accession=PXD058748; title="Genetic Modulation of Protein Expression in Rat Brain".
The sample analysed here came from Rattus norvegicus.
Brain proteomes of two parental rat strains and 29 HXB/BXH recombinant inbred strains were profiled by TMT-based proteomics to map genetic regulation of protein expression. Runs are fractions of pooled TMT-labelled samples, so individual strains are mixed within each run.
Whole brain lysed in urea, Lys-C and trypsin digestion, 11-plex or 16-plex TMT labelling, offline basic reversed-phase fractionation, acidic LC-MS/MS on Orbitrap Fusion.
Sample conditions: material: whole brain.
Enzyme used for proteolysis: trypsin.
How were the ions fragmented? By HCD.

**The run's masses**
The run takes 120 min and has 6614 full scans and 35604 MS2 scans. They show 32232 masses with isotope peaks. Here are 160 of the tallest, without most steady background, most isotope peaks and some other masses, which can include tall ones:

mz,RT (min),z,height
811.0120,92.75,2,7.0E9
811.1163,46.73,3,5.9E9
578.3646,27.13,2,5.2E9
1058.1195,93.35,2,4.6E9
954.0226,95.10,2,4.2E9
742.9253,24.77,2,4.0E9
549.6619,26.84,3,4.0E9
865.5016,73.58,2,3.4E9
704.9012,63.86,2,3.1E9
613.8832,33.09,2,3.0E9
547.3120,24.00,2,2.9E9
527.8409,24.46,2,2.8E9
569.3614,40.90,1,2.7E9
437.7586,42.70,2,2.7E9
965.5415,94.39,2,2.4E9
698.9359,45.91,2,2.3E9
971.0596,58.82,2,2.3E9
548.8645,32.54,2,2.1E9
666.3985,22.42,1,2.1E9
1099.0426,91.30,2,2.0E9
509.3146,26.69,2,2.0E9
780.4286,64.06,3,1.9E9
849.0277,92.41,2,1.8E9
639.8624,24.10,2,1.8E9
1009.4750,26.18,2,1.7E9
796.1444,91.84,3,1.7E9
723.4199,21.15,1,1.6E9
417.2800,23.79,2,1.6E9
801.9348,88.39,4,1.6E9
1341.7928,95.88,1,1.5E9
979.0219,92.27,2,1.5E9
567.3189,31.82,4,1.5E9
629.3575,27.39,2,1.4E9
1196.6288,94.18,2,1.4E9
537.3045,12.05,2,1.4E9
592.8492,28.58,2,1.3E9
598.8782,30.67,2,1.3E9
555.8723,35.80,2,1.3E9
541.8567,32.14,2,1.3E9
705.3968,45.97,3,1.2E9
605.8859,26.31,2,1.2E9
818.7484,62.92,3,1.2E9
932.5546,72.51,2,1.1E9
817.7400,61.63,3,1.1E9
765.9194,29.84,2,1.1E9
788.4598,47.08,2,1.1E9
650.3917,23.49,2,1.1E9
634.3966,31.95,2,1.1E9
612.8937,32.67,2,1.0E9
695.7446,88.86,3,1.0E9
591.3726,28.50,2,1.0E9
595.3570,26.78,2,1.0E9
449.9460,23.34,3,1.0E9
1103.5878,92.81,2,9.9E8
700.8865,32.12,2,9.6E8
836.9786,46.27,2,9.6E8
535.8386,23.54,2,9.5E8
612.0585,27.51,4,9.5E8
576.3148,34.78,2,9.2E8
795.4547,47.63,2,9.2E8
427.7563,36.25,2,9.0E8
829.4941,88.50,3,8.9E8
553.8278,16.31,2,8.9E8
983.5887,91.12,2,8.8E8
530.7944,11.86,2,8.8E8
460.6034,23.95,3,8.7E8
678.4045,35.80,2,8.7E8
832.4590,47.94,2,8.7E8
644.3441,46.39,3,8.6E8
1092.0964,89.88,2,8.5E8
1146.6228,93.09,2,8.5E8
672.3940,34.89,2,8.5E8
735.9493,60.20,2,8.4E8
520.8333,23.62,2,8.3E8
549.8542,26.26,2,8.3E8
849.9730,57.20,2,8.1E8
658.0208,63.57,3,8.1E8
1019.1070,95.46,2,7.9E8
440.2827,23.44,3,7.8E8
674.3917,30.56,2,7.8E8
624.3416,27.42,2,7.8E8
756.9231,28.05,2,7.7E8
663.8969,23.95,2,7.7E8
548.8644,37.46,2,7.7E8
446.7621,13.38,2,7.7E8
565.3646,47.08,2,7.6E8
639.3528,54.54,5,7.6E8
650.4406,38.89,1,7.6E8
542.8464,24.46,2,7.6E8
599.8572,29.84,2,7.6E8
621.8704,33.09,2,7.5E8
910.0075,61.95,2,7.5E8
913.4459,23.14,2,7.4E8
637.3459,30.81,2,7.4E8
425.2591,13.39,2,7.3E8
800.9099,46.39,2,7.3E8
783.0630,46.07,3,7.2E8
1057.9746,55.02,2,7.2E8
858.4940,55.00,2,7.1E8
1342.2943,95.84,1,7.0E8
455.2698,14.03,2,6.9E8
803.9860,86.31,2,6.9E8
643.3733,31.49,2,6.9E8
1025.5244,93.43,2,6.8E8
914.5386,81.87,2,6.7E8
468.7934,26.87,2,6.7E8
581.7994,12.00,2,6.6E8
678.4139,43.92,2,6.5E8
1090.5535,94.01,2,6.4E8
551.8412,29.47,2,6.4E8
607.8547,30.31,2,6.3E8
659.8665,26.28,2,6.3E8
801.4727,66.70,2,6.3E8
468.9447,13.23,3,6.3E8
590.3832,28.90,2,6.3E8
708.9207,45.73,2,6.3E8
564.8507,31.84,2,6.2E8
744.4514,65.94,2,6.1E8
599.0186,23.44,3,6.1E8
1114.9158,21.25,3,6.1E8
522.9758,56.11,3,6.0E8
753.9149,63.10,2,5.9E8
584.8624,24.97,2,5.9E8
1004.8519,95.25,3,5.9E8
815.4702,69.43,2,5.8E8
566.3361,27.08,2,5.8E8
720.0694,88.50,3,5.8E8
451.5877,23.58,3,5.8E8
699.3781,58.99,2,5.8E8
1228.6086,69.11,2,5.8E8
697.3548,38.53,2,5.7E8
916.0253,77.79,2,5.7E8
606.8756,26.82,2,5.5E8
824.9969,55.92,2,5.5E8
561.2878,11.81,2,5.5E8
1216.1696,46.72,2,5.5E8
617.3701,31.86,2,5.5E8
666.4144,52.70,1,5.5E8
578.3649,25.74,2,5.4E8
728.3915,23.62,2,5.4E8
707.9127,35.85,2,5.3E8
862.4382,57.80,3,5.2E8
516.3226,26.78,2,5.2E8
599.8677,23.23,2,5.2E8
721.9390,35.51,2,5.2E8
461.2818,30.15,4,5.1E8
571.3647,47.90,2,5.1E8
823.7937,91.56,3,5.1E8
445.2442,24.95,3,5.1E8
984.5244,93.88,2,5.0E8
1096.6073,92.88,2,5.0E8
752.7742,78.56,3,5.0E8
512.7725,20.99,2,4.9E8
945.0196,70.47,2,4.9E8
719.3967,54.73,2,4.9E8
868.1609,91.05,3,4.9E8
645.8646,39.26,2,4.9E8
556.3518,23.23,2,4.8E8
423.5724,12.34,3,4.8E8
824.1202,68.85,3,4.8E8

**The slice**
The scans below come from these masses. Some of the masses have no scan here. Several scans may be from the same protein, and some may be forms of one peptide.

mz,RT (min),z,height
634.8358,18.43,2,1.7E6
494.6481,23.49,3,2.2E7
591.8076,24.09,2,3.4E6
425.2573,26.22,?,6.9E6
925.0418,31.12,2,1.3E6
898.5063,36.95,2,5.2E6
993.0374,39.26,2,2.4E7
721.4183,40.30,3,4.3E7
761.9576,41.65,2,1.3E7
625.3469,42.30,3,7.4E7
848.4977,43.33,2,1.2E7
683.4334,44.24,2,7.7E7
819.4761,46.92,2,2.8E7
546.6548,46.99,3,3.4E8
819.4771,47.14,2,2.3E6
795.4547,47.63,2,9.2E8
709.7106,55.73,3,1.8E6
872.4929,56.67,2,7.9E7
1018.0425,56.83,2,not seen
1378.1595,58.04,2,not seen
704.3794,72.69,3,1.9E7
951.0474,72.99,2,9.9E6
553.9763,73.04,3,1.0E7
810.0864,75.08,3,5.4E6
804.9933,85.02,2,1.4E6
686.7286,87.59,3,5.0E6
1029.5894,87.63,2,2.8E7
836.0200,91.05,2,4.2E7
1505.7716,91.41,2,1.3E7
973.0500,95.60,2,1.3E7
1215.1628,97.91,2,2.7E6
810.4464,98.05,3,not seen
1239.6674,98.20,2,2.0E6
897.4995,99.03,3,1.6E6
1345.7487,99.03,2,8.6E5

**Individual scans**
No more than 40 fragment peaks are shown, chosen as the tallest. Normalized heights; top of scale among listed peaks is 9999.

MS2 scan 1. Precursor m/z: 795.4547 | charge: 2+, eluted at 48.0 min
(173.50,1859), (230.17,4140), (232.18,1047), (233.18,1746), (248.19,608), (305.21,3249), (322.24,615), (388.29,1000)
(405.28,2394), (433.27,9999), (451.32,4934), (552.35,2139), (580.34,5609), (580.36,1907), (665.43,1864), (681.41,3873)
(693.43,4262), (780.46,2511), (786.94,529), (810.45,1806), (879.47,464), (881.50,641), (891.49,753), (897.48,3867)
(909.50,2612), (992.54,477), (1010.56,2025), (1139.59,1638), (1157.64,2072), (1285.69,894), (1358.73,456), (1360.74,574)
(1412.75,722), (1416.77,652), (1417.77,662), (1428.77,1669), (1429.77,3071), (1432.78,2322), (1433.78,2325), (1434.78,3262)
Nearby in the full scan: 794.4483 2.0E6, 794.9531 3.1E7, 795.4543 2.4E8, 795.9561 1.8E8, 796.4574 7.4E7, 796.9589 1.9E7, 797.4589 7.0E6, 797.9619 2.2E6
Match: [TMTpro]-QFLSETEK[TMTpro], probability 0.99
Protein: Ubiquitin carboxyl-terminal hydrolase isozyme L1 (Uchl1, Q00981)
Interpreted peaks: 305.21 is tag ion, 405.28 is a1, 433.27 is b1, 451.32 is y1, 552.35 is a2, 580.34 is b2, 580.36 is y2, 665.43 is a3, 681.41 is y3, 693.43 is b3, 780.46 is b4, 786.94 is precursor-NH3^2, 810.45 is y4, 879.47 is y5-H2O, 881.50 is a5, 891.49 is b5-H2O, 897.48 is y5, 909.50 is b5, 992.54 is b6-H2O, 1139.59 is b7, 1157.64 is y7

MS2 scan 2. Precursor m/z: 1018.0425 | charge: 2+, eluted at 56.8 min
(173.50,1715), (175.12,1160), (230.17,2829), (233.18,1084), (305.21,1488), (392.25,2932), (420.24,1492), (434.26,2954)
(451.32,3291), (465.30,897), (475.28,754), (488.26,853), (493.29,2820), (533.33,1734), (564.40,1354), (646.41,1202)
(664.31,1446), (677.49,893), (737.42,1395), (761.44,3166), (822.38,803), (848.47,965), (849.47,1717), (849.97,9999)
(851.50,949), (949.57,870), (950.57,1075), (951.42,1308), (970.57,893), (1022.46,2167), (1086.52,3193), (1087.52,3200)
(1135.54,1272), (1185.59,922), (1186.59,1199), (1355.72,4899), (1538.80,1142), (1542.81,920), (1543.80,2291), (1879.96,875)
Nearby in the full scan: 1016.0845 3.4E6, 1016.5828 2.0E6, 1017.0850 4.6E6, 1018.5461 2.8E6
Match: [TMTpro]-STPFIVPSSPTEQGQR, probability 0.90
Protein: TP53-binding protein 1 (Tp53bp1, F1M842)
Interpreted peaks: 175.12 is y1, 305.21 is tag ion, 392.25 is b1, 465.30 is a2, 475.28 is b2-H2O, 488.26 is y4, 493.29 is b2, 737.42 is b4, 949.57 is b6, 1086.52 is y10, 1087.52 is y10+i, 1185.59 is y11, 1186.59 is y11+i

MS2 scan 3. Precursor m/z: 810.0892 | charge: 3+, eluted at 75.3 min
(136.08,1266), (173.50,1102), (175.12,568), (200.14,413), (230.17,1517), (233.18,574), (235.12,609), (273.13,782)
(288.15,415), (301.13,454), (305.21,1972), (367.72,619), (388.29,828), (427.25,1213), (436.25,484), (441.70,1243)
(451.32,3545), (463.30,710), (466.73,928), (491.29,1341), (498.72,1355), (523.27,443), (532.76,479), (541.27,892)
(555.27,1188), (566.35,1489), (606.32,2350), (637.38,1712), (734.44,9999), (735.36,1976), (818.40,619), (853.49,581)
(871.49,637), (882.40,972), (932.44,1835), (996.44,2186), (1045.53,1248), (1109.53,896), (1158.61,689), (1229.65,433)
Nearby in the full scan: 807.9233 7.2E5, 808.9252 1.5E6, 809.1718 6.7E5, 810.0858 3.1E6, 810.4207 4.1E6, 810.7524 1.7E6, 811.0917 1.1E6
Match: [TMTpro]-WDEM[Oxidation]NILATYHPADK[TMTpro], probability 0.99
Protein: Protein phosphatase inhibitor 2 (Ppp1r2, P50411)
Interpreted peaks: 136.08 is imm(Y), 235.12 is internal HP, 273.13 is internal YH-CO, 301.13 is internal YH, 305.21 is tag ion, 367.72 is y4^2, 427.25 is y5-H2O^2, 436.25 is y5^2, 451.32 is y1, 463.30 is a1, 491.29 is b1, 566.35 is y2, 606.32 is b2, 637.38 is y3, 734.44 is y4, 735.36 is b3, 818.40 is b4-CH4SO, 853.49 is y5-H2O, 871.49 is y5, 882.40 is b4, 932.44 is b5-CH4SO, 996.44 is b5, 1045.53 is b6-CH4SO, 1109.53 is b6, 1158.61 is b7-CH4SO, 1229.65 is b8-CH4SO

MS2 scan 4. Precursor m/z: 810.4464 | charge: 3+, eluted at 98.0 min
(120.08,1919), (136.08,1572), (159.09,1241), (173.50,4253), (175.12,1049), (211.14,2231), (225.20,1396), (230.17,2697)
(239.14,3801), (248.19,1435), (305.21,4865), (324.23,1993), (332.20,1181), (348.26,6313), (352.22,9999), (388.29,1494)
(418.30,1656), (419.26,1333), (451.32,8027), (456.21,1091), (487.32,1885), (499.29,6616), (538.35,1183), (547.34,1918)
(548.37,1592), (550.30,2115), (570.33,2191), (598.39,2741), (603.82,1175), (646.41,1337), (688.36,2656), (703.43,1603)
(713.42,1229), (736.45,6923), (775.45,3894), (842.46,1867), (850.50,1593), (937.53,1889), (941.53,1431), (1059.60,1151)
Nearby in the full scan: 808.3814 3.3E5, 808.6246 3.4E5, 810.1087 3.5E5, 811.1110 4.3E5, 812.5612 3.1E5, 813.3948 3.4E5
Match: [TMTpro]-LEVELGNMQGLVEDFK[TMTpro], probability 0.99
Protein: Keratin, type II cytoskeletal 8 (Krt8, Q10758) (or a close relative)
Interpreted peaks: 120.08 is imm(F), 305.21 is tag ion, 418.30 is b1, 451.32 is y1, 547.34 is b2, 598.39 is y2, 646.41 is b3, 713.42 is y3, 775.45 is b4, 842.46 is y4, 941.53 is y5, 1059.60 is b7

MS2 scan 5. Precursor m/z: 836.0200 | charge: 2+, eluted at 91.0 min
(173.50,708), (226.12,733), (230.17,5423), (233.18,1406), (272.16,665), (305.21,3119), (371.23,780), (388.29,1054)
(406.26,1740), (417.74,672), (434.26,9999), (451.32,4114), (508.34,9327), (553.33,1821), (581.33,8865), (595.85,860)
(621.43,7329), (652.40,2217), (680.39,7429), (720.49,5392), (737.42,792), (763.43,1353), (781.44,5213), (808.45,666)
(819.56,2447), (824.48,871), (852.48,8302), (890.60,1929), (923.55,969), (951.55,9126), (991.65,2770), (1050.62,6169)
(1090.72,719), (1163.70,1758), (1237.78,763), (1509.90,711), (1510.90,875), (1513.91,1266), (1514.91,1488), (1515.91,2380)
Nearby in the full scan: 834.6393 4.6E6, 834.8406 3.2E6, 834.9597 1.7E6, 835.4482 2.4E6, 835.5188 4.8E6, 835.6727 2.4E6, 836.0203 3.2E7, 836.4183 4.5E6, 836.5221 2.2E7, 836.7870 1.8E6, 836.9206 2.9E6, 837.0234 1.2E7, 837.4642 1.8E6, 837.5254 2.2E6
Match: [TMTpro]-EFVTAVVLGK[TMTpro], probability 0.99
Protein: Diacylglycerol lipase-alpha (Dagla, Q5YLM1)
Interpreted peaks: 272.16 is internal VTA, 305.21 is tag ion, 371.23 is internal VTAV, 406.26 is a1, 434.26 is b1, 451.32 is y1, 508.34 is y2, 553.33 is a2, 581.33 is b2, 621.43 is y3, 652.40 is a3, 680.39 is b3, 720.49 is y4, 763.43 is b4-H2O, 781.44 is b4, 819.56 is y5, 824.48 is a5, 852.48 is b5, 890.60 is y6, 923.55 is a6, 951.55 is b6, 991.65 is y7, 1050.62 is b7, 1090.72 is y8, 1163.70 is b8, 1237.78 is y9

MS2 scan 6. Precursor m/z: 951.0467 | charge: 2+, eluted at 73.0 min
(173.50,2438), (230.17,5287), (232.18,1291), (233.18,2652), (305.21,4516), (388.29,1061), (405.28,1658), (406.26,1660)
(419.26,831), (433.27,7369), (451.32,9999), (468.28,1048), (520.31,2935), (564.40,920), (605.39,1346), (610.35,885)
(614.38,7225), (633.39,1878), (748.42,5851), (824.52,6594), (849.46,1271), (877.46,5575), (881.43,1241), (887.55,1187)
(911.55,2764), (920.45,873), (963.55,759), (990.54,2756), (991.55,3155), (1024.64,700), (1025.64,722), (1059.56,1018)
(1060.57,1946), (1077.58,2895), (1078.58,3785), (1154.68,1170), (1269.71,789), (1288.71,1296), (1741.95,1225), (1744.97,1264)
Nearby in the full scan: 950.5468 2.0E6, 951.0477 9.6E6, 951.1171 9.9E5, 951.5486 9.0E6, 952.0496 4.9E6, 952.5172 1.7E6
Match: [TMTpro]-QSLDELSPIYK[TMTpro], probability 0.99
Protein: DIRAS family GTPase 1 (Diras1, D4A304)
Interpreted peaks: 305.21 is tag ion, 405.28 is a1, 433.27 is b1, 451.32 is y1, 520.31 is b2, 605.39 is a3, 614.38 is y2, 633.39 is b3, 748.42 is b4, 824.52 is y4, 849.46 is a5, 877.46 is b5, 911.55 is y5, 990.54 is b6, 991.55 is b6+i, 1024.64 is y6, 1025.64 is y6+i, 1059.56 is b7-H2O, 1077.58 is b7, 1078.58 is b7+i, 1269.71 is b9-H2O

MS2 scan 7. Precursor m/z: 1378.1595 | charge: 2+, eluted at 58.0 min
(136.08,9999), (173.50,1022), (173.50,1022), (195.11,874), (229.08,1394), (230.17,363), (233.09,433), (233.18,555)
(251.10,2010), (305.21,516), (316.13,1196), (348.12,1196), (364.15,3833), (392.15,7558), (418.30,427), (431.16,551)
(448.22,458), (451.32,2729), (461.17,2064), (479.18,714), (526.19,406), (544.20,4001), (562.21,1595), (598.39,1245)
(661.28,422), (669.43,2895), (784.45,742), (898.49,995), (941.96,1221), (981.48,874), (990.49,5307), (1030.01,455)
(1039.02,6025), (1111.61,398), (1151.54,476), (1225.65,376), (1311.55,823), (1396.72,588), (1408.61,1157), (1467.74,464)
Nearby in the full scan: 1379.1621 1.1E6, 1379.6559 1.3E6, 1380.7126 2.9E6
Match: [Acetyl]-ADYSTVPPPSSGSAGGGGGGGVNDAFK[TMTpro], probability 0.99
Protein: Far upstream element-binding protein 1 (Fubp1, Q32PX7)
Interpreted peaks: 136.08 is imm(Y), 195.11 is internal PP, 229.08 is b2, 233.09 is internal YS-H2O, 251.10 is internal YS, 305.21 is tag ion, 364.15 is a3, 392.15 is b3, 451.32 is y1, 461.17 is b4-H2O, 479.18 is b4, 562.21 is b5-H2O, 598.39 is y2, 661.28 is b6-H2O, 669.43 is y3, 784.45 is y4, 898.49 is y5, 941.96 is y19^2, 981.48 is y20-H2O^2, 990.49 is y20^2, 1030.01 is y21-H2O^2, 1039.02 is y21^2, 1111.61 is y8, 1225.65 is y10, 1396.72 is y13, 1467.74 is y14

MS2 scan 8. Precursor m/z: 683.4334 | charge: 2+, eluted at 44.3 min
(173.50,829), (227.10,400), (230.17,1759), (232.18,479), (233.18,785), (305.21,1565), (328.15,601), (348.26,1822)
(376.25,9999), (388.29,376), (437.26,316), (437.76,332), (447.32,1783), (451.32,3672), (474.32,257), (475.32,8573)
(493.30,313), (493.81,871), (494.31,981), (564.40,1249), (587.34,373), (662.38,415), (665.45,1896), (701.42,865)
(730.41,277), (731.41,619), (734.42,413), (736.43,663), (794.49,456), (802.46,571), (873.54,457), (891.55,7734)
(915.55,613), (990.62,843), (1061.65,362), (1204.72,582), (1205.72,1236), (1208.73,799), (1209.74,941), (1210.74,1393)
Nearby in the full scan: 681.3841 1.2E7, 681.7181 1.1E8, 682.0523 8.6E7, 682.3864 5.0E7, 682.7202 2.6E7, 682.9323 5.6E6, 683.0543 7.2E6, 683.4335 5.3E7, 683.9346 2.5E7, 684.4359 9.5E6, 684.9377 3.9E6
Match: [TMTpro]-GLPTELK[TMTpro], probability 0.30; else [TMTpro]-GLPETLK[TMTpro], probability 0.05; else something else, probability 0.65
The peaks leave doubt about the order of one residue pair.
Protein: Zinc finger protein 622 like 1 (Zfp622l1, A0ABK0LLS1) (or a close relative), if the peptide is right
Interpreted peaks for the first candidate: 305.21 is tag ion, 328.15 is internal PTE, 437.76 is y5-NH3^2, 447.32 is a2, 451.32 is y1, 475.32 is b2, 494.31 is y6-NH3^2, 564.40 is y2, 794.49 is y4, 802.46 is b5, 873.54 is y5-H2O, 891.55 is y5, 915.55 is b6

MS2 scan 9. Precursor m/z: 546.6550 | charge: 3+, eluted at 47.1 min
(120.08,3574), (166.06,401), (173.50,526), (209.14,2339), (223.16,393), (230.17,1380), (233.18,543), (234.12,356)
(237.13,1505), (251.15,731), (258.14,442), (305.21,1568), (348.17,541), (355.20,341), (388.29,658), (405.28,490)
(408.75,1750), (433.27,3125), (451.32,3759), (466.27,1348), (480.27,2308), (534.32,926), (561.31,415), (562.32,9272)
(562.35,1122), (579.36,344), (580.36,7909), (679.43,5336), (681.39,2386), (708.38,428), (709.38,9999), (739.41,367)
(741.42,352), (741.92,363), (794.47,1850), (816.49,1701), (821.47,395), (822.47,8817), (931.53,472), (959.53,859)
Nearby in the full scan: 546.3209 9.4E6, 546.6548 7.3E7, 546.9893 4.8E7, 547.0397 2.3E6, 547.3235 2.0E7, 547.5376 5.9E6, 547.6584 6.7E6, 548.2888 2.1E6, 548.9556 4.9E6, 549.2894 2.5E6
Match: [TMTpro]-QEFLHVEK[TMTpro], probability 0.99
Protein: ArfGAP with dual PH domains 1 (Adap1, A0A8I5ZRW6)
Interpreted peaks: 120.08 is imm(F), 209.14 is internal HV-CO, 223.16 is internal LH-CO, 237.13 is internal HV, 251.15 is internal LH, 305.21 is tag ion, 405.28 is a1, 408.75 is y4^2, 433.27 is b1, 451.32 is y1, 480.27 is b5^2, 534.32 is a2, 562.32 is b2, 562.35 is y2-H2O, 580.36 is y2, 679.43 is y3, 681.39 is a3, 709.38 is b3, 794.47 is a4, 816.49 is y4, 822.47 is b4, 931.53 is a5, 959.53 is b5

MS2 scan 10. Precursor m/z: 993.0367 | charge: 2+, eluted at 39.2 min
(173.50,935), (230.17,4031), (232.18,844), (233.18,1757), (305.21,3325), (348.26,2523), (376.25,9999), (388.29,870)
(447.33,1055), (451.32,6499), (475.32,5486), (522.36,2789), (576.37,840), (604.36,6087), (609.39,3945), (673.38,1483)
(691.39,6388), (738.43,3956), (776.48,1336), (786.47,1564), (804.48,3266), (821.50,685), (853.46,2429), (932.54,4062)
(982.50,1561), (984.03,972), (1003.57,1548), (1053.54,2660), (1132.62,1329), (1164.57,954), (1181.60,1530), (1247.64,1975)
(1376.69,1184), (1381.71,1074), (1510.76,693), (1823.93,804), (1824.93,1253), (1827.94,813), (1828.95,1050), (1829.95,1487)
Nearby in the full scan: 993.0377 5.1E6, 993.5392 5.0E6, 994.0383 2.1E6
Match: [TMTpro]-AVESIQAEDESAK[TMTpro], probability 0.99
Protein: E3 ubiquitin-protein transferase MAEA (Maea, Q5RKJ1)
Interpreted peaks: 305.21 is tag ion, 348.26 is a1, 376.25 is b1, 447.33 is a2, 451.32 is y1, 475.32 is b2, 522.36 is y2, 576.37 is a3, 604.36 is b3, 609.39 is y3, 673.38 is b4-H2O, 691.39 is b4, 738.43 is y4, 776.48 is a5, 786.47 is b5-H2O, 804.48 is b5, 853.46 is y5, 932.54 is b6, 982.50 is y6, 984.03 is precursor-H2O^2, 1003.57 is b7, 1053.54 is y7, 1132.62 is b8, 1164.57 is y8-NH3, 1181.60 is y8, 1247.64 is b9, 1376.69 is b10, 1381.71 is y10, 1510.76 is y11

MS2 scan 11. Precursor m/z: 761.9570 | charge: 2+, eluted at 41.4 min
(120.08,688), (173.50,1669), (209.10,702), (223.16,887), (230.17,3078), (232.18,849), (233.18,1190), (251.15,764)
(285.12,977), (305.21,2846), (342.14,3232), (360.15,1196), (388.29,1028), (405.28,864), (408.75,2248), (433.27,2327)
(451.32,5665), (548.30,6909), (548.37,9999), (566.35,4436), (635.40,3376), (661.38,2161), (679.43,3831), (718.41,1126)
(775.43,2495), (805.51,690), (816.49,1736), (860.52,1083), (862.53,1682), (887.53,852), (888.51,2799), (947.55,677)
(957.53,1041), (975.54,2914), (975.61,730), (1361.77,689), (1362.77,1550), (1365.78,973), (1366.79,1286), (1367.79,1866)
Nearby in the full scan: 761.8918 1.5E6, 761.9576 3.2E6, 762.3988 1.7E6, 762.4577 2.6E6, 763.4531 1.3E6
Match: [TMTpro]-QDIGGLSPK[TMTpro], probability 0.99
Protein: Gamma-aminobutyric acid receptor subunit alpha-3 (Gabra3, P20236)
Interpreted peaks: 305.21 is tag ion, 405.28 is a1, 433.27 is b1, 451.32 is y1, 548.30 is b2, 548.37 is y2, 635.40 is y3, 661.38 is b3, 718.41 is b4, 775.43 is b5, 805.51 is y5, 860.52 is a6, 862.53 is y6, 888.51 is b6, 947.55 is a7, 957.53 is b7-H2O, 975.54 is b7, 975.61 is y7

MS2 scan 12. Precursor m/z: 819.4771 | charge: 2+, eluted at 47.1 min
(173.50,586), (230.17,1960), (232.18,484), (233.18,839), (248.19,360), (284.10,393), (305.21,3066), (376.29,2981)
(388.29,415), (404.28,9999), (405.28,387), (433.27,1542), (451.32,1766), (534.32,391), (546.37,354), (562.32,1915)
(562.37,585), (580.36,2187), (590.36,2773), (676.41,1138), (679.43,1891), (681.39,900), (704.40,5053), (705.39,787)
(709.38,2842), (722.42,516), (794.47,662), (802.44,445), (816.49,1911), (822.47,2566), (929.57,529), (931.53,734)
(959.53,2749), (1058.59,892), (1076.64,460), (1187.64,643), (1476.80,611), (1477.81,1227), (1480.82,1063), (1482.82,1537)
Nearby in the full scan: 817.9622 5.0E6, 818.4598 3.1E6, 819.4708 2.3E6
Same neutral mass as scan 9, in a different charge state and at about the same time. Shared peaks include scan 9's b2, b3, b4, b5, y1, y2, y3 and y4.
Match: [TMTpro]-QEFLHVEK[TMTpro], probability 0.99
Protein: ArfGAP with dual PH domains 1 (Adap1, A0A8I5ZRW6)
Interpreted peaks: 305.21 is tag ion, 405.28 is a1, 433.27 is b1, 451.32 is y1, 534.32 is a2, 562.32 is b2, 580.36 is y2, 679.43 is y3, 681.39 is a3, 709.38 is b3, 794.47 is a4, 816.49 is y4, 822.47 is b4, 929.57 is y5, 931.53 is a5, 959.53 is b5, 1058.59 is b6, 1076.64 is y6, 1187.64 is b7

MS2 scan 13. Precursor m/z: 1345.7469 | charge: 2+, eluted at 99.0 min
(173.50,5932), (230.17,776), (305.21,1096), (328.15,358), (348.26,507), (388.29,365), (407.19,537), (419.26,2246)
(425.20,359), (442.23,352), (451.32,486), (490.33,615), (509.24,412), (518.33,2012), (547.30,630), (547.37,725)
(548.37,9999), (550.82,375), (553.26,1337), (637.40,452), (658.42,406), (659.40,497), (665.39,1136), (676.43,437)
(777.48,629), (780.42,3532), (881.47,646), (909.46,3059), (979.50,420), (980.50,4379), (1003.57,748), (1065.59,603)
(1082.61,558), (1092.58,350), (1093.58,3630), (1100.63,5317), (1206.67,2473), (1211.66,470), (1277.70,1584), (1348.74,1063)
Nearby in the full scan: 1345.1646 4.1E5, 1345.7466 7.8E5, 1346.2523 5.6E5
Match: [TMTpro]-NVFDEAILAALEPPETQPK[TMTpro], probability 0.99
Protein: a variant or close relative of Cell division control protein 42 homolog (Cdc42, Q8CFN2)
Interpreted peaks: 305.21 is tag ion, 328.15 is internal PET, 419.26 is b1, 425.20 is internal PPET, 451.32 is y1, 490.33 is a2, 518.33 is b2, 548.37 is y2, 553.26 is internal PPETQ, 637.40 is a3, 658.42 is y3-H2O, 659.40 is y3-NH3, 665.39 is b3, 676.43 is y3, 777.48 is y4, 780.42 is b4, 881.47 is a5, 909.46 is b5, 980.50 is b6, 1003.57 is y6, 1065.59 is a7, 1082.61 is y7-H2O, 1093.58 is b7, 1100.63 is y7, 1206.67 is b8, 1211.66 is y8-H2O, 1277.70 is b9, 1348.74 is b10

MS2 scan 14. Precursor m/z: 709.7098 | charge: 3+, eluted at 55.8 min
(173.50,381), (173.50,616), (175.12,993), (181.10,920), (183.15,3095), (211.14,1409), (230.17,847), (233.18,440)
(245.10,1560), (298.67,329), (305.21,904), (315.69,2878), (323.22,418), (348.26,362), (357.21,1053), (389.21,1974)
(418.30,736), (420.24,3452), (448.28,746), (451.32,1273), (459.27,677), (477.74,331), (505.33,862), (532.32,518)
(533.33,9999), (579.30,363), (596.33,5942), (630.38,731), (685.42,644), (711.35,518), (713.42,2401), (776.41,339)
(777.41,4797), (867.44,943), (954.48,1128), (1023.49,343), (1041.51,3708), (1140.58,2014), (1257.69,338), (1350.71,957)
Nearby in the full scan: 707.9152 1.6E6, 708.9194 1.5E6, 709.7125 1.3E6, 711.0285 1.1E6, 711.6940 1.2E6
Match: [TMTpro]-DIPM[Oxidation]PLVSSGVDHGNLR, probability 0.99
Protein: Elongator complex protein 3 (Elp3, D4ACM1)
Interpreted peaks: 175.12 is y1, 183.15 is internal IP-CO, 211.14 is internal IP, 245.10 is internal PM[Oxidation], 298.67 is y5^2, 305.21 is tag ion, 420.24 is b1, 459.27 is y4, 477.74 is y9^2, 505.33 is a2, 533.33 is b2, 579.30 is y5-NH3, 596.33 is y5, 630.38 is b3, 711.35 is y6, 713.42 is b4-CH4SO, 777.41 is b4, 867.44 is y8, 954.48 is y9, 1023.49 is y10-H2O, 1041.51 is y10, 1140.58 is y11, 1350.71 is y13

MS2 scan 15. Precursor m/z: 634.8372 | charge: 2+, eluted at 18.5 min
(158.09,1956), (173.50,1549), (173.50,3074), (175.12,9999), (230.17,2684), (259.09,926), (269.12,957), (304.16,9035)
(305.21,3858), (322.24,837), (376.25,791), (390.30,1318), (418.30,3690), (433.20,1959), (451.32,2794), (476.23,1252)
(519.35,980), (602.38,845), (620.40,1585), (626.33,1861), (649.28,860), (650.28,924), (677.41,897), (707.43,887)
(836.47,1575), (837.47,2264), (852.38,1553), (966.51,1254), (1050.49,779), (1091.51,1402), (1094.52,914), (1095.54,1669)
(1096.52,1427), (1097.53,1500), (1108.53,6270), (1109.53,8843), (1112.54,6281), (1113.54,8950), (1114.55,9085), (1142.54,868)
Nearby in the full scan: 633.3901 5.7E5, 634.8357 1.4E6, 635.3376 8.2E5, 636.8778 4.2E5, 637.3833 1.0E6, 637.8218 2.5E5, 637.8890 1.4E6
Match: [TMTpro]-LTTSEEER, probability 0.99
Protein: TP53-binding protein 1 (Tp53bp1, F1M842)
Interpreted peaks: 158.09 is y1-NH3, 175.12 is y1, 304.16 is y2, 305.21 is tag ion, 390.30 is a1, 418.30 is b1, 433.20 is y3, 519.35 is b2, 602.38 is b3-H2O, 620.40 is b3, 649.28 is y5, 707.43 is b4, 836.47 is b5

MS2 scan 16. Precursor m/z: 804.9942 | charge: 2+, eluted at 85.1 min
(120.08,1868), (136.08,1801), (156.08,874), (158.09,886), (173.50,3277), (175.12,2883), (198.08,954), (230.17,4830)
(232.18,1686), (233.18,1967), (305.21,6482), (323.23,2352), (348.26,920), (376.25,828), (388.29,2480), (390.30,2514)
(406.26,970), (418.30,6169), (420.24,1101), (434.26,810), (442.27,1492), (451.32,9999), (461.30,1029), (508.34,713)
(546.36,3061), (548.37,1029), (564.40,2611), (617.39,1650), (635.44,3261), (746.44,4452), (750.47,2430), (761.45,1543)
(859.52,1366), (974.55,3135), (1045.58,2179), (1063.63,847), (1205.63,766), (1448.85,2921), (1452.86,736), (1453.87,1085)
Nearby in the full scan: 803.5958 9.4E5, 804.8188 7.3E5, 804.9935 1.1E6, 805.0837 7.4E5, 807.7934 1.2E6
Match: [TMTpro]-LQAEIDALK[TMTpro], probability 0.99
Protein: Keratin, type II cytoskeletal 8 (Krt8, Q10758) (or a close relative)
Interpreted peaks: 305.21 is tag ion, 390.30 is a1, 418.30 is b1, 451.32 is y1, 546.36 is b2, 564.40 is y2, 617.39 is b3, 635.44 is y3, 746.44 is b4, 750.47 is y4, 859.52 is b5, 974.55 is b6, 1045.58 is b7, 1063.63 is y7

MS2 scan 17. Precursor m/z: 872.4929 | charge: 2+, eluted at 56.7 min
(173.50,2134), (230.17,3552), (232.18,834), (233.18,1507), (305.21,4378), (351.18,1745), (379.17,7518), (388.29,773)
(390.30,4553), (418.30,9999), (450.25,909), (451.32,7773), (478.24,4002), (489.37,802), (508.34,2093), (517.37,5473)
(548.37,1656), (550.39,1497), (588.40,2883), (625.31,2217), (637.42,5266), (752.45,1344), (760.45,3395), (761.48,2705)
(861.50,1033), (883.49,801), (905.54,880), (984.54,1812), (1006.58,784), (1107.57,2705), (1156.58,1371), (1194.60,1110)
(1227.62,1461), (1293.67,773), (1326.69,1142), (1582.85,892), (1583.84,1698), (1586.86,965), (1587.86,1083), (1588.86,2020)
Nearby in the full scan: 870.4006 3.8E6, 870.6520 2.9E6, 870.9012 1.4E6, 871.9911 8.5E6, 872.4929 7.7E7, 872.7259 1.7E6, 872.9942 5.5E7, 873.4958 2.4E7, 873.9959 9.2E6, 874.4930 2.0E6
Match: [Acetyl]-AQHVFLTGSPGVGK[TMTpro], probability 0.99
Protein: AAA+ ATPase domain-containing protein (Ntpcr, A6KJ39)
Interpreted peaks: 305.21 is tag ion, 351.18 is a3, 379.17 is b3, 450.25 is a4, 451.32 is y1, 478.24 is b4, 508.34 is y2, 625.31 is b5, 761.48 is y5, 905.54 is y7, 1006.58 is y8, 1293.67 is b13

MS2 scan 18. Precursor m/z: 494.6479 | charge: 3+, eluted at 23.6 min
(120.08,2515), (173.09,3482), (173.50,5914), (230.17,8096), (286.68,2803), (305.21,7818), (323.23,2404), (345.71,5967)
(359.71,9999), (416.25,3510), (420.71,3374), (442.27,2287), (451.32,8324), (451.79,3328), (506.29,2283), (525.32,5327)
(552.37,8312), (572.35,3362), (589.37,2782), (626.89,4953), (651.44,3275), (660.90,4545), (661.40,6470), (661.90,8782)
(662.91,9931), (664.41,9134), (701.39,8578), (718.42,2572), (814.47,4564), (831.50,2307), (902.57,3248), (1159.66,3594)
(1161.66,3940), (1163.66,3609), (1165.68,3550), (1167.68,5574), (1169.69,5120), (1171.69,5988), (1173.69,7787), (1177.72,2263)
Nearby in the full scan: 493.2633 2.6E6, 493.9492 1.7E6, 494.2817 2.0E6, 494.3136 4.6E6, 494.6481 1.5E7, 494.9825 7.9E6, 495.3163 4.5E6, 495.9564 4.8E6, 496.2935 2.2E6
Match: [TMTpro]-RQELVTK[TMTpro], probability 0.99
Protein: Dolichyl-diphosphooligosaccharide--protein glycosyltransferase subunit 1 (Rpn1, P07153)
Interpreted peaks: 286.68 is b2-NH3^2, 305.21 is tag ion, 359.71 is b3^2, 416.25 is b4^2, 451.32 is y1, 552.37 is y2, 572.35 is b2-NH3, 651.44 is y3, 701.39 is b3-NH3, 718.42 is b3, 814.47 is b4-NH3, 831.50 is b4

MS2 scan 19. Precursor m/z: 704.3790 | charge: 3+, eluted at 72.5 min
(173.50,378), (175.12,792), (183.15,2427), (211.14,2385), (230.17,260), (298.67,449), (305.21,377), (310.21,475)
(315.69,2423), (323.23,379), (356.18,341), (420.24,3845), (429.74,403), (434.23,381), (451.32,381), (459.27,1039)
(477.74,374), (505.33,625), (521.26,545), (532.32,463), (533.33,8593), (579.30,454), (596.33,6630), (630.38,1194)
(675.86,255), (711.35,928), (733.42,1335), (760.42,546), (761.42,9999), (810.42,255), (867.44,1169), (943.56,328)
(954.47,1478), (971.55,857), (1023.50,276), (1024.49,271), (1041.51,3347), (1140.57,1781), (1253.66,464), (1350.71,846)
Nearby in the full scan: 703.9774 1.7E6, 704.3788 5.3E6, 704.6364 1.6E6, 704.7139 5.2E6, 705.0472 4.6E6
Relative to scan 14, the neutral mass is about 15.99 Da lighter. The peaks in common include that scan's y5^2, y6, y8, y9, y9^2, y10, y11 and y13. Moved by the same mass: scan 14's b4 to 761.42.
Match: [TMTpro]-DIPMPLVSSGVDHGNLR, probability 0.99
Protein: Elongator complex protein 3 (Elp3, D4ACM1)
Interpreted peaks: 175.12 is y1, 183.15 is internal IP-CO, 211.14 is internal IP, 298.67 is y5^2, 305.21 is tag ion, 310.21 is internal PLV, 356.18 is y6^2, 420.24 is b1, 434.23 is y8^2, 459.27 is y4, 477.74 is y9^2, 505.33 is a2, 521.26 is y10^2, 533.33 is b2, 579.30 is y5-NH3, 596.33 is y5, 630.38 is b3, 675.86 is y13^2, 711.35 is y6, 733.42 is a4, 761.42 is b4, 810.42 is y7, 867.44 is y8, 943.56 is a6, 954.47 is y9, 971.55 is b6, 1023.50 is y10-H2O, 1024.49 is y10-NH3, 1041.51 is y10, 1140.57 is y11, 1253.66 is y12, 1350.71 is y13

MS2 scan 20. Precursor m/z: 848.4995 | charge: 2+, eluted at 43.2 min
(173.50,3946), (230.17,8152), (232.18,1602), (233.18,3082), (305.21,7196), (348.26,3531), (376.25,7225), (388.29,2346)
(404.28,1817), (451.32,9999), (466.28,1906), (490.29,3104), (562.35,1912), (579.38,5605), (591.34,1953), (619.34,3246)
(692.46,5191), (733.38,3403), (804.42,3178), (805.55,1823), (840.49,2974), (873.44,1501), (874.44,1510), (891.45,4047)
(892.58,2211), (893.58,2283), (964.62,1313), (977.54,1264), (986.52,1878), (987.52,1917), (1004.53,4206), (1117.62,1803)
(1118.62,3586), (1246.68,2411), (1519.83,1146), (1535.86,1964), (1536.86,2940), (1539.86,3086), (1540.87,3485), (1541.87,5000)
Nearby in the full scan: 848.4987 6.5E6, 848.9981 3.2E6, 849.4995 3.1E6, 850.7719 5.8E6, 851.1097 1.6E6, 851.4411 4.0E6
Match: [TMTpro]-ANENASLLQK[TMTpro], probability 0.99
Protein: CAP-Gly domain-containing linker protein 1 (Clip1, Q9JK25)
Interpreted peaks: 305.21 is tag ion, 348.26 is a1, 376.25 is b1, 451.32 is y1, 490.29 is b2, 562.35 is y2-NH3, 579.38 is y2, 591.34 is a3, 619.34 is b3, 692.46 is y3, 733.38 is b4, 804.42 is b5, 805.55 is y4, 873.44 is b6-H2O, 874.44 is b6-H2O+i, 891.45 is b6, 892.58 is y5, 893.58 is y5+i, 986.52 is b7-H2O, 987.52 is b7-H2O+i, 1004.53 is b7, 1117.62 is b8

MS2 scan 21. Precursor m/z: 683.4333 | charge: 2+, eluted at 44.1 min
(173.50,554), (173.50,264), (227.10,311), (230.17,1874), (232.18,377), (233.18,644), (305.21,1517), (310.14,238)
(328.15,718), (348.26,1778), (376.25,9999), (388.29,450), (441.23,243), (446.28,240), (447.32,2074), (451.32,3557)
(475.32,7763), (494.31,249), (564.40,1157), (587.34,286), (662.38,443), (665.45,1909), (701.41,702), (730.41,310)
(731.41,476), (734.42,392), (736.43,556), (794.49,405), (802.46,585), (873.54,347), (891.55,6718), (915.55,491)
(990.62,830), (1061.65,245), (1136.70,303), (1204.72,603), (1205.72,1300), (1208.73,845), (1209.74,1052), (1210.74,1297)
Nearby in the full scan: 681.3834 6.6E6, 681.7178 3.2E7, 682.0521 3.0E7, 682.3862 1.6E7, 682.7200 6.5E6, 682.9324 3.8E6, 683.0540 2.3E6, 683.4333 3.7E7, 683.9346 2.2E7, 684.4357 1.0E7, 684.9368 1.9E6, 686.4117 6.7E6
Match: no peptide assigned

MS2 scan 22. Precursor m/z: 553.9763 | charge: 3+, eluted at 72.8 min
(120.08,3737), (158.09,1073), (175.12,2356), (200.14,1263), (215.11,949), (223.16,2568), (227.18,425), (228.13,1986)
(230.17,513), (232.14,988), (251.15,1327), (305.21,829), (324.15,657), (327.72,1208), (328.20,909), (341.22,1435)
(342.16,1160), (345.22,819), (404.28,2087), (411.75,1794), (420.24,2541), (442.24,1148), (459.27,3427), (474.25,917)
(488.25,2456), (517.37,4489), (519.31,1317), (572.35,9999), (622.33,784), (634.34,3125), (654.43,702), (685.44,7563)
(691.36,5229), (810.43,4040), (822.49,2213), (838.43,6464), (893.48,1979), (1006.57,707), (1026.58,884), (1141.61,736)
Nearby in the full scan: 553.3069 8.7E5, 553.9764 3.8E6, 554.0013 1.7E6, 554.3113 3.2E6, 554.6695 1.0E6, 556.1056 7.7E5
Match: [TMTpro]-DVDGFHIINIGR, probability 0.99
Protein: Bifunctional methylenetetrahydrofolate dehydrogenase/cyclohydrolase 2, mitochondrial (Mthfd2l, D3ZUA0)
Interpreted peaks: 120.08 is imm(F), 158.09 is y1-NH3, 175.12 is y1, 200.14 is internal IN-CO, 215.11 is y2-NH3, 223.16 is internal HI-CO, 227.18 is internal II, 228.13 is internal IN, 232.14 is y2, 251.15 is internal HI, 305.21 is tag ion, 328.20 is y3-NH3, 341.22 is internal IIN, 342.16 is internal GFH, 345.22 is y3, 411.75 is y7^2, 420.24 is b1, 442.24 is y4-NH3, 459.27 is y4, 488.25 is b6^2, 519.31 is b2, 572.35 is y5, 634.34 is b3, 685.44 is y6, 691.36 is b4, 810.43 is a5, 822.49 is y7, 838.43 is b5, 1026.58 is y9, 1141.61 is y10

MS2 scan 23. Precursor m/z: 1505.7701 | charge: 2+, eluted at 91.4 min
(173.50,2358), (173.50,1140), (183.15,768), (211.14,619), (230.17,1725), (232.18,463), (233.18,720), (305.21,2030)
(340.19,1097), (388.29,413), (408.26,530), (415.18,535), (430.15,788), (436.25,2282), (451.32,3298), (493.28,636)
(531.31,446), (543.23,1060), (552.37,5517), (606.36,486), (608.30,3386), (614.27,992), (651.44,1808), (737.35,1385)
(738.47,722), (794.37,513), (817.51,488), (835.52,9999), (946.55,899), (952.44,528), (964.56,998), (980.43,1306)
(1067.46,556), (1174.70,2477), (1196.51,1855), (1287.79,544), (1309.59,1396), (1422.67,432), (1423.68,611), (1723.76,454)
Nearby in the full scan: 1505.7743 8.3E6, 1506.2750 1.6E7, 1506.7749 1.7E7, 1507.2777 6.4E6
Match: [TMTpro]-MGDEGGESELLGEDLPLEPSVTK[TMTpro], probability 0.99
Protein: C-Jun-amino-terminal kinase-interacting protein 4 (Spag9, A0A0G2K6E8)
Interpreted peaks: 183.15 is internal LP-CO, 211.14 is internal LP, 305.21 is tag ion, 340.19 is internal PLE, 408.26 is a1, 415.18 is internal LGED, 436.25 is b1, 451.32 is y1, 493.28 is b2, 552.37 is y2, 608.30 is b3, 651.44 is y3, 737.35 is b4, 738.47 is y4, 794.37 is b5, 817.51 is y5-H2O, 835.52 is y5, 946.55 is y6-H2O, 952.44 is a7, 964.56 is y6, 980.43 is b7, 1067.46 is b8, 1174.70 is y8, 1196.51 is b9, 1287.79 is y9, 1309.59 is b10, 1422.67 is b11, 1423.68 is b11+i, 1723.76 is b14

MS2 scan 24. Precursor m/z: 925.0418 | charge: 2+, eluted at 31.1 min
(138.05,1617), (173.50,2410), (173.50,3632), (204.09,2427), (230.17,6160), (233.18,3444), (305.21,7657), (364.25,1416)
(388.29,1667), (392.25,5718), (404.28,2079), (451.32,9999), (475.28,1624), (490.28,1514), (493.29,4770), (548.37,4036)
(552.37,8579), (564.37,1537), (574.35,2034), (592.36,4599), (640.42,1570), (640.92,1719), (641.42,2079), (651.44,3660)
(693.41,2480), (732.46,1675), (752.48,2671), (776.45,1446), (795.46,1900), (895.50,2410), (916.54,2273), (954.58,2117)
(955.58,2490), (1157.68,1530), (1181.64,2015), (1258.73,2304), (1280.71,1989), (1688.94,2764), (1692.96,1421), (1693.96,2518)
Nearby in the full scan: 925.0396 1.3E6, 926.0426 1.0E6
Match: [TMTpro]-STVTTTTTTVTK[TMTpro], probability 0.99
Protein: Bromodomain PHD finger transcription factor (Bptf, A0A8I5ZVH2)
Interpreted peaks: 305.21 is tag ion, 364.25 is a1, 392.25 is b1, 451.32 is y1, 475.28 is b2-H2O, 493.29 is b2, 552.37 is y2, 564.37 is a3, 574.35 is b3-H2O, 592.36 is b3, 651.44 is y3, 693.41 is b4, 752.48 is y4, 776.45 is b5-H2O, 895.50 is b6, 954.58 is y6, 955.58 is y6+i

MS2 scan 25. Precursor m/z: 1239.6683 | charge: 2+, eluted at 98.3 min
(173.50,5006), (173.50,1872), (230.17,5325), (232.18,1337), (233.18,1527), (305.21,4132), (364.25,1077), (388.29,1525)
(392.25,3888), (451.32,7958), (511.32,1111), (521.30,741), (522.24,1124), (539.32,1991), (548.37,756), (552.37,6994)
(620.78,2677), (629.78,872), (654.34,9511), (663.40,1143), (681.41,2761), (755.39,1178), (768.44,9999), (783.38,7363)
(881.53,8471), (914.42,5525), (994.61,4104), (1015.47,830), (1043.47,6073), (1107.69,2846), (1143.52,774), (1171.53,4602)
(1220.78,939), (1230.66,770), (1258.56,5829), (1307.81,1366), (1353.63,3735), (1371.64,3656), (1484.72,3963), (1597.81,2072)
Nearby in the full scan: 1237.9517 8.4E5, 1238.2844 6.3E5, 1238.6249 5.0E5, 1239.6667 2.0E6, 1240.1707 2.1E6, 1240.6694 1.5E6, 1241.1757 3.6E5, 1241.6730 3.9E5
Match: [TMTpro]-SFDEMEQSLLILSETK[TMTpro], probability 0.99
Protein: Cholesterol transporter ABCA5 (Abca5, Q8CF82)
Interpreted peaks: 305.21 is tag ion, 364.25 is a1, 392.25 is b1, 451.32 is y1, 511.32 is a2, 521.30 is b2-H2O, 539.32 is b2, 552.37 is y2, 654.34 is b3, 663.40 is y3-H2O, 681.41 is y3, 755.39 is a4, 768.44 is y4, 783.38 is b4, 881.53 is y5, 914.42 is b5, 994.61 is y6, 1015.47 is a6, 1043.47 is b6, 1107.69 is y7, 1143.52 is a7, 1171.53 is b7, 1220.78 is y8, 1230.66 is precursor-H2O^2, 1258.56 is b8, 1307.81 is y9, 1353.63 is b9-H2O, 1371.64 is b9, 1484.72 is b10, 1597.81 is b11

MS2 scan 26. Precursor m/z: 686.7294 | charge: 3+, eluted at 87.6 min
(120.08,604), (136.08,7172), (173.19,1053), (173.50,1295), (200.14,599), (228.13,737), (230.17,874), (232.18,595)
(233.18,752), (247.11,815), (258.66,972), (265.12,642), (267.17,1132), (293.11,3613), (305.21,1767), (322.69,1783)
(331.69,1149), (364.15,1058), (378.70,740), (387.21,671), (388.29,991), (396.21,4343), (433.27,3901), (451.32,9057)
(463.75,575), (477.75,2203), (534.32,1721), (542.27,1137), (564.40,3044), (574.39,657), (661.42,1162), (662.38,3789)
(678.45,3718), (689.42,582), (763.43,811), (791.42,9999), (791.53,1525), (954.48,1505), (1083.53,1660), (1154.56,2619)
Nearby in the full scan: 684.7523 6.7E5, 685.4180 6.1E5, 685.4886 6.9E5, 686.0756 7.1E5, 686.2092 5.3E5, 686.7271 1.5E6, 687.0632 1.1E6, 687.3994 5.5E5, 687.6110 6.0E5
Match: [TMTpro]-QTQEYEALLNIK[TMTpro], probability 0.99
Protein: Keratin, type I cytoskeletal 18 (Krt18, Q5BJY9) (or a close relative)
Interpreted peaks: 136.08 is imm(Y), 200.14 is internal LN-CO, 228.13 is internal LN, 265.12 is internal EY-CO, 293.11 is internal EY, 305.21 is tag ion, 364.15 is internal YEA, 433.27 is b1, 451.32 is y1, 534.32 is b2, 564.40 is y2, 661.42 is y3-NH3, 662.38 is b3, 678.45 is y3, 763.43 is a4, 791.42 is b4, 791.53 is y4, 954.48 is b5, 1083.53 is b6, 1154.56 is b7

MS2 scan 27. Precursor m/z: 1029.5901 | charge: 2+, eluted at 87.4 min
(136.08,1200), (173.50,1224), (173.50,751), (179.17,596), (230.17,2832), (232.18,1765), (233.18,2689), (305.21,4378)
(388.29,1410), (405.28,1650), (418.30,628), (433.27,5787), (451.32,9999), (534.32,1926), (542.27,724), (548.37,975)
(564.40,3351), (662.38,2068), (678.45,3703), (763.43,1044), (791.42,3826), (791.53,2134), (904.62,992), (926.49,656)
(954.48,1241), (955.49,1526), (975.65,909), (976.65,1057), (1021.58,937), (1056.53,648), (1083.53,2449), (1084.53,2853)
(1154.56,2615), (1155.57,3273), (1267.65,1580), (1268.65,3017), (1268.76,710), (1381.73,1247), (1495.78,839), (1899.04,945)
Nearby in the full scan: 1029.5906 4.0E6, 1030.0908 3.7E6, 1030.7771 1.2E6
Same neutral mass as scan 26, at another charge and at about the same time. Shared peaks include that scan's b4, b5, b6, b7, y1, y2, y3 and y4.
Match: [TMTpro]-QTQEYEALLNIK[TMTpro], probability 0.99
Protein: Keratin, type I cytoskeletal 18 (Krt18, Q5BJY9) (or a close relative)
Interpreted peaks: 136.08 is imm(Y), 305.21 is tag ion, 405.28 is a1, 433.27 is b1, 451.32 is y1, 534.32 is b2, 564.40 is y2, 662.38 is b3, 678.45 is y3, 763.43 is a4, 791.42 is b4, 791.53 is y4, 904.62 is y5, 926.49 is a5, 954.48 is b5, 975.65 is y6, 976.65 is y6+i, 1083.53 is b6, 1084.53 is b6+i, 1154.56 is b7, 1155.57 is b7+i, 1267.65 is b8

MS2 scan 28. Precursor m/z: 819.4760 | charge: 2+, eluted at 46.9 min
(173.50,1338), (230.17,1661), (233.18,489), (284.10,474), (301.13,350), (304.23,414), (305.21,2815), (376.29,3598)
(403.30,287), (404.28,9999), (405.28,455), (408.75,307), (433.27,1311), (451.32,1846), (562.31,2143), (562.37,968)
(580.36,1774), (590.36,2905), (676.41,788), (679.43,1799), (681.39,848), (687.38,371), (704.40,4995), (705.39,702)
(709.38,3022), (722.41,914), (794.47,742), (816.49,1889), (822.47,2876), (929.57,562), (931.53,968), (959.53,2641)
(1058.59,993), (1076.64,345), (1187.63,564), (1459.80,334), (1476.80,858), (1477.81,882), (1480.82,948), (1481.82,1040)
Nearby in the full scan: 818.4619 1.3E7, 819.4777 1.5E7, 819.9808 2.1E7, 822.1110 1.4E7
The same precursor as scan 12 and at about the same time. Recurring here: that scan's b6, b7, y1, y2, y3, y4, y5 and y6.
Match: [TMTpro]-QEFLHVEK[TMTpro], probability 0.99
Protein: ArfGAP with dual PH domains 1 (Adap1, A0A8I5ZRW6)
Interpreted peaks: 305.21 is tag ion, 405.28 is a1, 408.75 is y4^2, 433.27 is b1, 451.32 is y1, 562.31 is b2, 580.36 is y2, 679.43 is y3, 681.39 is a3, 709.38 is b3, 794.47 is a4, 816.49 is y4, 822.47 is b4, 929.57 is y5, 931.53 is a5, 959.53 is b5, 1058.59 is b6, 1076.64 is y6, 1187.63 is b7

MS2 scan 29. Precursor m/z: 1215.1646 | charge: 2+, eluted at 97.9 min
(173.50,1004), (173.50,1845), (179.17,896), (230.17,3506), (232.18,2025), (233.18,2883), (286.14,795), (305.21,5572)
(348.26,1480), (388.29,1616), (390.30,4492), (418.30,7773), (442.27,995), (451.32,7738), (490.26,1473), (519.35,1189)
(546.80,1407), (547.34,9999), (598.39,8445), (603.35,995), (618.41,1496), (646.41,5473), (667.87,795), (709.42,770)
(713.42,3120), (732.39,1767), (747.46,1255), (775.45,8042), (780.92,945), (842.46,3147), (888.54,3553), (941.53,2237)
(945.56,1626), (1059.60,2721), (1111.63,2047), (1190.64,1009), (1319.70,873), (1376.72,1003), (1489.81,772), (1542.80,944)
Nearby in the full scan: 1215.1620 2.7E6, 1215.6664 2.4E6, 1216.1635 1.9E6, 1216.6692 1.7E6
Same neutral mass as scan 4, in a different charge state and at about the same time. The peaks in common include scan 4's b3, b4, b7, y1, y2, y3, y4 and y5.
Match: [TMTpro]-LEVELGNMQGLVEDFK[TMTpro], probability 0.99
Protein: Keratin, type II cytoskeletal 8 (Krt8, Q10758) (or a close relative)
Interpreted peaks: 305.21 is tag ion, 390.30 is a1, 418.30 is b1, 451.32 is y1, 519.35 is a2, 547.34 is b2, 598.39 is y2, 618.41 is a3, 646.41 is b3, 713.42 is y3, 747.46 is a4, 775.45 is b4, 842.46 is y4, 888.54 is b5, 941.53 is y5, 945.56 is b6, 1059.60 is b7, 1111.63 is y7, 1190.64 is b8

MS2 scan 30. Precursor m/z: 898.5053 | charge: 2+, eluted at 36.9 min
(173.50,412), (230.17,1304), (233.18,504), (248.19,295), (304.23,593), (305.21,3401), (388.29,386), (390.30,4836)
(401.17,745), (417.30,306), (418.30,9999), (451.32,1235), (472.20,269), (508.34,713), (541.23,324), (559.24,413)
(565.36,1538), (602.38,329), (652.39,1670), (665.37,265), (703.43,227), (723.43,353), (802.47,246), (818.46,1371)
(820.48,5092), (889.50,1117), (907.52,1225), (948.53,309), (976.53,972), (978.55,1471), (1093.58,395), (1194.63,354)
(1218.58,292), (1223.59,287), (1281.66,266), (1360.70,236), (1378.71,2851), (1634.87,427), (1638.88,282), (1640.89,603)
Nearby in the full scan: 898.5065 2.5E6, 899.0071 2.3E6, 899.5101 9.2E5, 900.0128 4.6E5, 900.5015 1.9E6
Match: [TMTpro]-LPSTDASPASGGK[TMTpro], probability 0.99
Protein: RAB22A, member RAS oncogene family (Predicted), isoform CRA_b (Rab22a, A0A9K3Y893)
Interpreted peaks: 305.21 is tag ion, 390.30 is a1, 401.17 is internal PSTD, 418.30 is b1, 451.32 is y1, 472.20 is internal PSTDA, 508.34 is y2, 559.24 is internal PSTDAS, 565.36 is y3, 602.38 is b3, 652.39 is y4, 703.43 is b4, 723.43 is y5, 802.47 is y6-H2O, 818.46 is b5, 820.48 is y6, 889.50 is b6, 907.52 is y7, 948.53 is a7, 976.53 is b7, 978.55 is y8, 1093.58 is y9, 1194.63 is y10, 1281.66 is y11, 1360.70 is y12-H2O, 1378.71 is y12

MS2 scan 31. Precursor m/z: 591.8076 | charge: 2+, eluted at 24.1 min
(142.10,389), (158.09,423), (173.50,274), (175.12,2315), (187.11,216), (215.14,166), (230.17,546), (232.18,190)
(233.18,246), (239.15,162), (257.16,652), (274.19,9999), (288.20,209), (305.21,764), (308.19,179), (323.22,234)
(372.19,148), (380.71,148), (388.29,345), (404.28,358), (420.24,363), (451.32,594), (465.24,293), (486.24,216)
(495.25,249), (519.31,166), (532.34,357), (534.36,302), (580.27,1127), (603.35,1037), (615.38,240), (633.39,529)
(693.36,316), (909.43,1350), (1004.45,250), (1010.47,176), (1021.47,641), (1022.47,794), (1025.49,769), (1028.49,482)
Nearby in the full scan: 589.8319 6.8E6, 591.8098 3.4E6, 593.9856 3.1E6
Match: [TMTpro]-C[Carbamidomethyl]DLTDVR, probability 0.98
Protein: RAB22A, member RAS oncogene family (Predicted), isoform CRA_b (Rab22a, A0A9K3Y893)
Interpreted peaks: 158.09 is y1-NH3, 175.12 is y1, 215.14 is internal LT, 257.16 is y2-NH3, 274.19 is y2, 305.21 is tag ion, 372.19 is y3-NH3, 465.24 is b1, 580.27 is b2, 603.35 is y5, 693.36 is b3, 909.43 is b5

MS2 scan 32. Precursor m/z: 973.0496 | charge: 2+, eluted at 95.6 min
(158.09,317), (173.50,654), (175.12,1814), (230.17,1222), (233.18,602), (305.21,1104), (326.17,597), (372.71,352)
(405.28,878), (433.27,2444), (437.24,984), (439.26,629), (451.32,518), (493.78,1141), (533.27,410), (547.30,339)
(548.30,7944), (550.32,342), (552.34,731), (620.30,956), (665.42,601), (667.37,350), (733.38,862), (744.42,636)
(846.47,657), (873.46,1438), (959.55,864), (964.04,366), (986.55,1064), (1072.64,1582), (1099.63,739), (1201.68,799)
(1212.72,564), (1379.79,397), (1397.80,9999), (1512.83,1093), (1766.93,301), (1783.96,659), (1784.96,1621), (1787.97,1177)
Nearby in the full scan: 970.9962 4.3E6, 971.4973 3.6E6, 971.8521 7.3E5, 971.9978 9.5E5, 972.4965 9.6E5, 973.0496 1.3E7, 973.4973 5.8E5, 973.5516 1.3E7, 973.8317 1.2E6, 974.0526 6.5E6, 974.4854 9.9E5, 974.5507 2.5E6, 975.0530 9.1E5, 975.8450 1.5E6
Match: [TMTpro]-QDPVELLLLSTQER, probability 0.99
Protein: Diacylglycerol lipase-alpha (Dagla, Q5YLM1)
Interpreted peaks: 158.09 is y1-NH3, 175.12 is y1, 305.21 is tag ion, 326.17 is internal PVE, 405.28 is a1, 433.27 is b1, 439.26 is internal PVEL, 533.27 is y4, 548.30 is b2, 552.34 is internal PVELL, 620.30 is y5, 665.42 is internal PVELLL, 733.38 is y6, 744.42 is b4, 846.47 is y7, 873.46 is b5, 959.55 is y8, 964.04 is precursor-H2O^2, 986.55 is b6, 1072.64 is y9, 1099.63 is b7, 1201.68 is y10, 1212.72 is b8, 1379.79 is y12-H2O, 1397.80 is y12, 1512.83 is y13

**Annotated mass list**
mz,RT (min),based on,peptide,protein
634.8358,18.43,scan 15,[TMTpro]-LTTSEEER,Tp53bp1
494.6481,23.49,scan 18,[TMTpro]-RQELVTK[TMTpro],Rpn1
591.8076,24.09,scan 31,[TMTpro]-C[Carbamidomethyl]DLTDVR,Rab22a
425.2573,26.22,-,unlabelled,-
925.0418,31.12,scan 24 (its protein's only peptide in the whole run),[TMTpro]-STVTTTTTTVTK[TMTpro],Bptf (rests on one peptide)
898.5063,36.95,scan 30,[TMTpro]-LPSTDASPASGGK[TMTpro],Rab22a
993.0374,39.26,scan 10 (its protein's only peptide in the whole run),[TMTpro]-AVESIQAEDESAK[TMTpro],Maea (rests on one peptide)
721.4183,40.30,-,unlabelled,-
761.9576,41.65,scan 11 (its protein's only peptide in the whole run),[TMTpro]-QDIGGLSPK[TMTpro],Gabra3 (rests on one peptide)
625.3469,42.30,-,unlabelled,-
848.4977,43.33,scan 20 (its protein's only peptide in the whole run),[TMTpro]-ANENASLLQK[TMTpro],Clip1 (rests on one peptide)
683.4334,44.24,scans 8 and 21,[TMTpro]-GLPTELK[TMTpro] (only a guess),"Zfp622l1 (or a close relative), if the peptide is right"
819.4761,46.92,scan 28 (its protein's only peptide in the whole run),[TMTpro]-QEFLHVEK[TMTpro],Adap1 (rests on one peptide)
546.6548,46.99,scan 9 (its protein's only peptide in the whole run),[TMTpro]-QEFLHVEK[TMTpro],Adap1 (rests on one peptide)
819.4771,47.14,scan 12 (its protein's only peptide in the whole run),[TMTpro]-QEFLHVEK[TMTpro],Adap1 (rests on one peptide)
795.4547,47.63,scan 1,[TMTpro]-QFLSETEK[TMTpro],Uchl1
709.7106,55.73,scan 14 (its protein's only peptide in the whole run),[TMTpro]-DIPM[Oxidation]PLVSSGVDHGNLR,Elp3 (rests on one peptide)
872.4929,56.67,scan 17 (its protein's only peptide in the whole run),[Acetyl]-AQHVFLTGSPGVGK[TMTpro],Ntpcr (rests on one peptide)
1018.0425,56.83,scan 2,[TMTpro]-STPFIVPSSPTEQGQR,Tp53bp1
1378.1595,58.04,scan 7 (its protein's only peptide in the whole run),[Acetyl]-ADYSTVPPPSSGSAGGGGGGGVNDAFK[TMTpro],Fubp1 (rests on one peptide)
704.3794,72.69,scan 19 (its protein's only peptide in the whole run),[TMTpro]-DIPMPLVSSGVDHGNLR,Elp3 (rests on one peptide)
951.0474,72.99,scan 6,[TMTpro]-QSLDELSPIYK[TMTpro],Diras1
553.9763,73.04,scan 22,[TMTpro]-DVDGFHIINIGR,Mthfd2l
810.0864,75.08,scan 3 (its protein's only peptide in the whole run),[TMTpro]-WDEM[Oxidation]NILATYHPADK[TMTpro],Ppp1r2 (rests on one peptide)
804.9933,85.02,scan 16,[TMTpro]-LQAEIDALK[TMTpro],Krt8 (or a close relative)
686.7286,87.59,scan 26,[TMTpro]-QTQEYEALLNIK[TMTpro],Krt18 (or a close relative)
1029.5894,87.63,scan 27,[TMTpro]-QTQEYEALLNIK[TMTpro],Krt18 (or a close relative)
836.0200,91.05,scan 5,[TMTpro]-EFVTAVVLGK[TMTpro],Dagla
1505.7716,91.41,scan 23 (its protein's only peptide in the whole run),[TMTpro]-MGDEGGESELLGEDLPLEPSVTK[TMTpro],Spag9 (rests on one peptide)
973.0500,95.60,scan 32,[TMTpro]-QDPVELLLLSTQER,Dagla
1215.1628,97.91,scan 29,[TMTpro]-LEVELGNMQGLVEDFK[TMTpro],Krt8 (or a close relative)
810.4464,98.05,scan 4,[TMTpro]-LEVELGNMQGLVEDFK[TMTpro],Krt8 (or a close relative)
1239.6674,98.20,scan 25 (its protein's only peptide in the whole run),[TMTpro]-SFDEMEQSLLILSETK[TMTpro],Abca5 (rests on one peptide)
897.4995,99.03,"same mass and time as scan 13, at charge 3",[TMTpro]-NVFDEAILAALEPPETQPK[TMTpro],a variant or close relative of Cdc42
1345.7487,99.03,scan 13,[TMTpro]-NVFDEAILAALEPPETQPK[TMTpro],a variant or close relative of Cdc42

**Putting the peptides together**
- Scans 2 and 15: 2 peptides of TP53-binding protein 1 (Tp53bp1, F1M842). These scans cover residues 376-391 and 1670-1677 of its 1972 residues.
- Scans 4, 16 and 29: 2 peptides of Keratin, type II cytoskeletal 8 (Krt8, Q10758). These scans cover residues 161-176 and 317-325 of its 483 residues.
- Scans 5 and 32: 2 peptides of Diacylglycerol lipase-alpha (Dagla, Q5YLM1). These scans cover residues 514-523 and 754-767 of its 1044 residues.
- Scans 30 and 31: 2 peptides of RAB22A, member RAS oncogene family (Predicted), isoform CRA_b (Rab22a, A0A9K3Y893). These scans cover residues 120-126 and 166-178 of its 194 residues.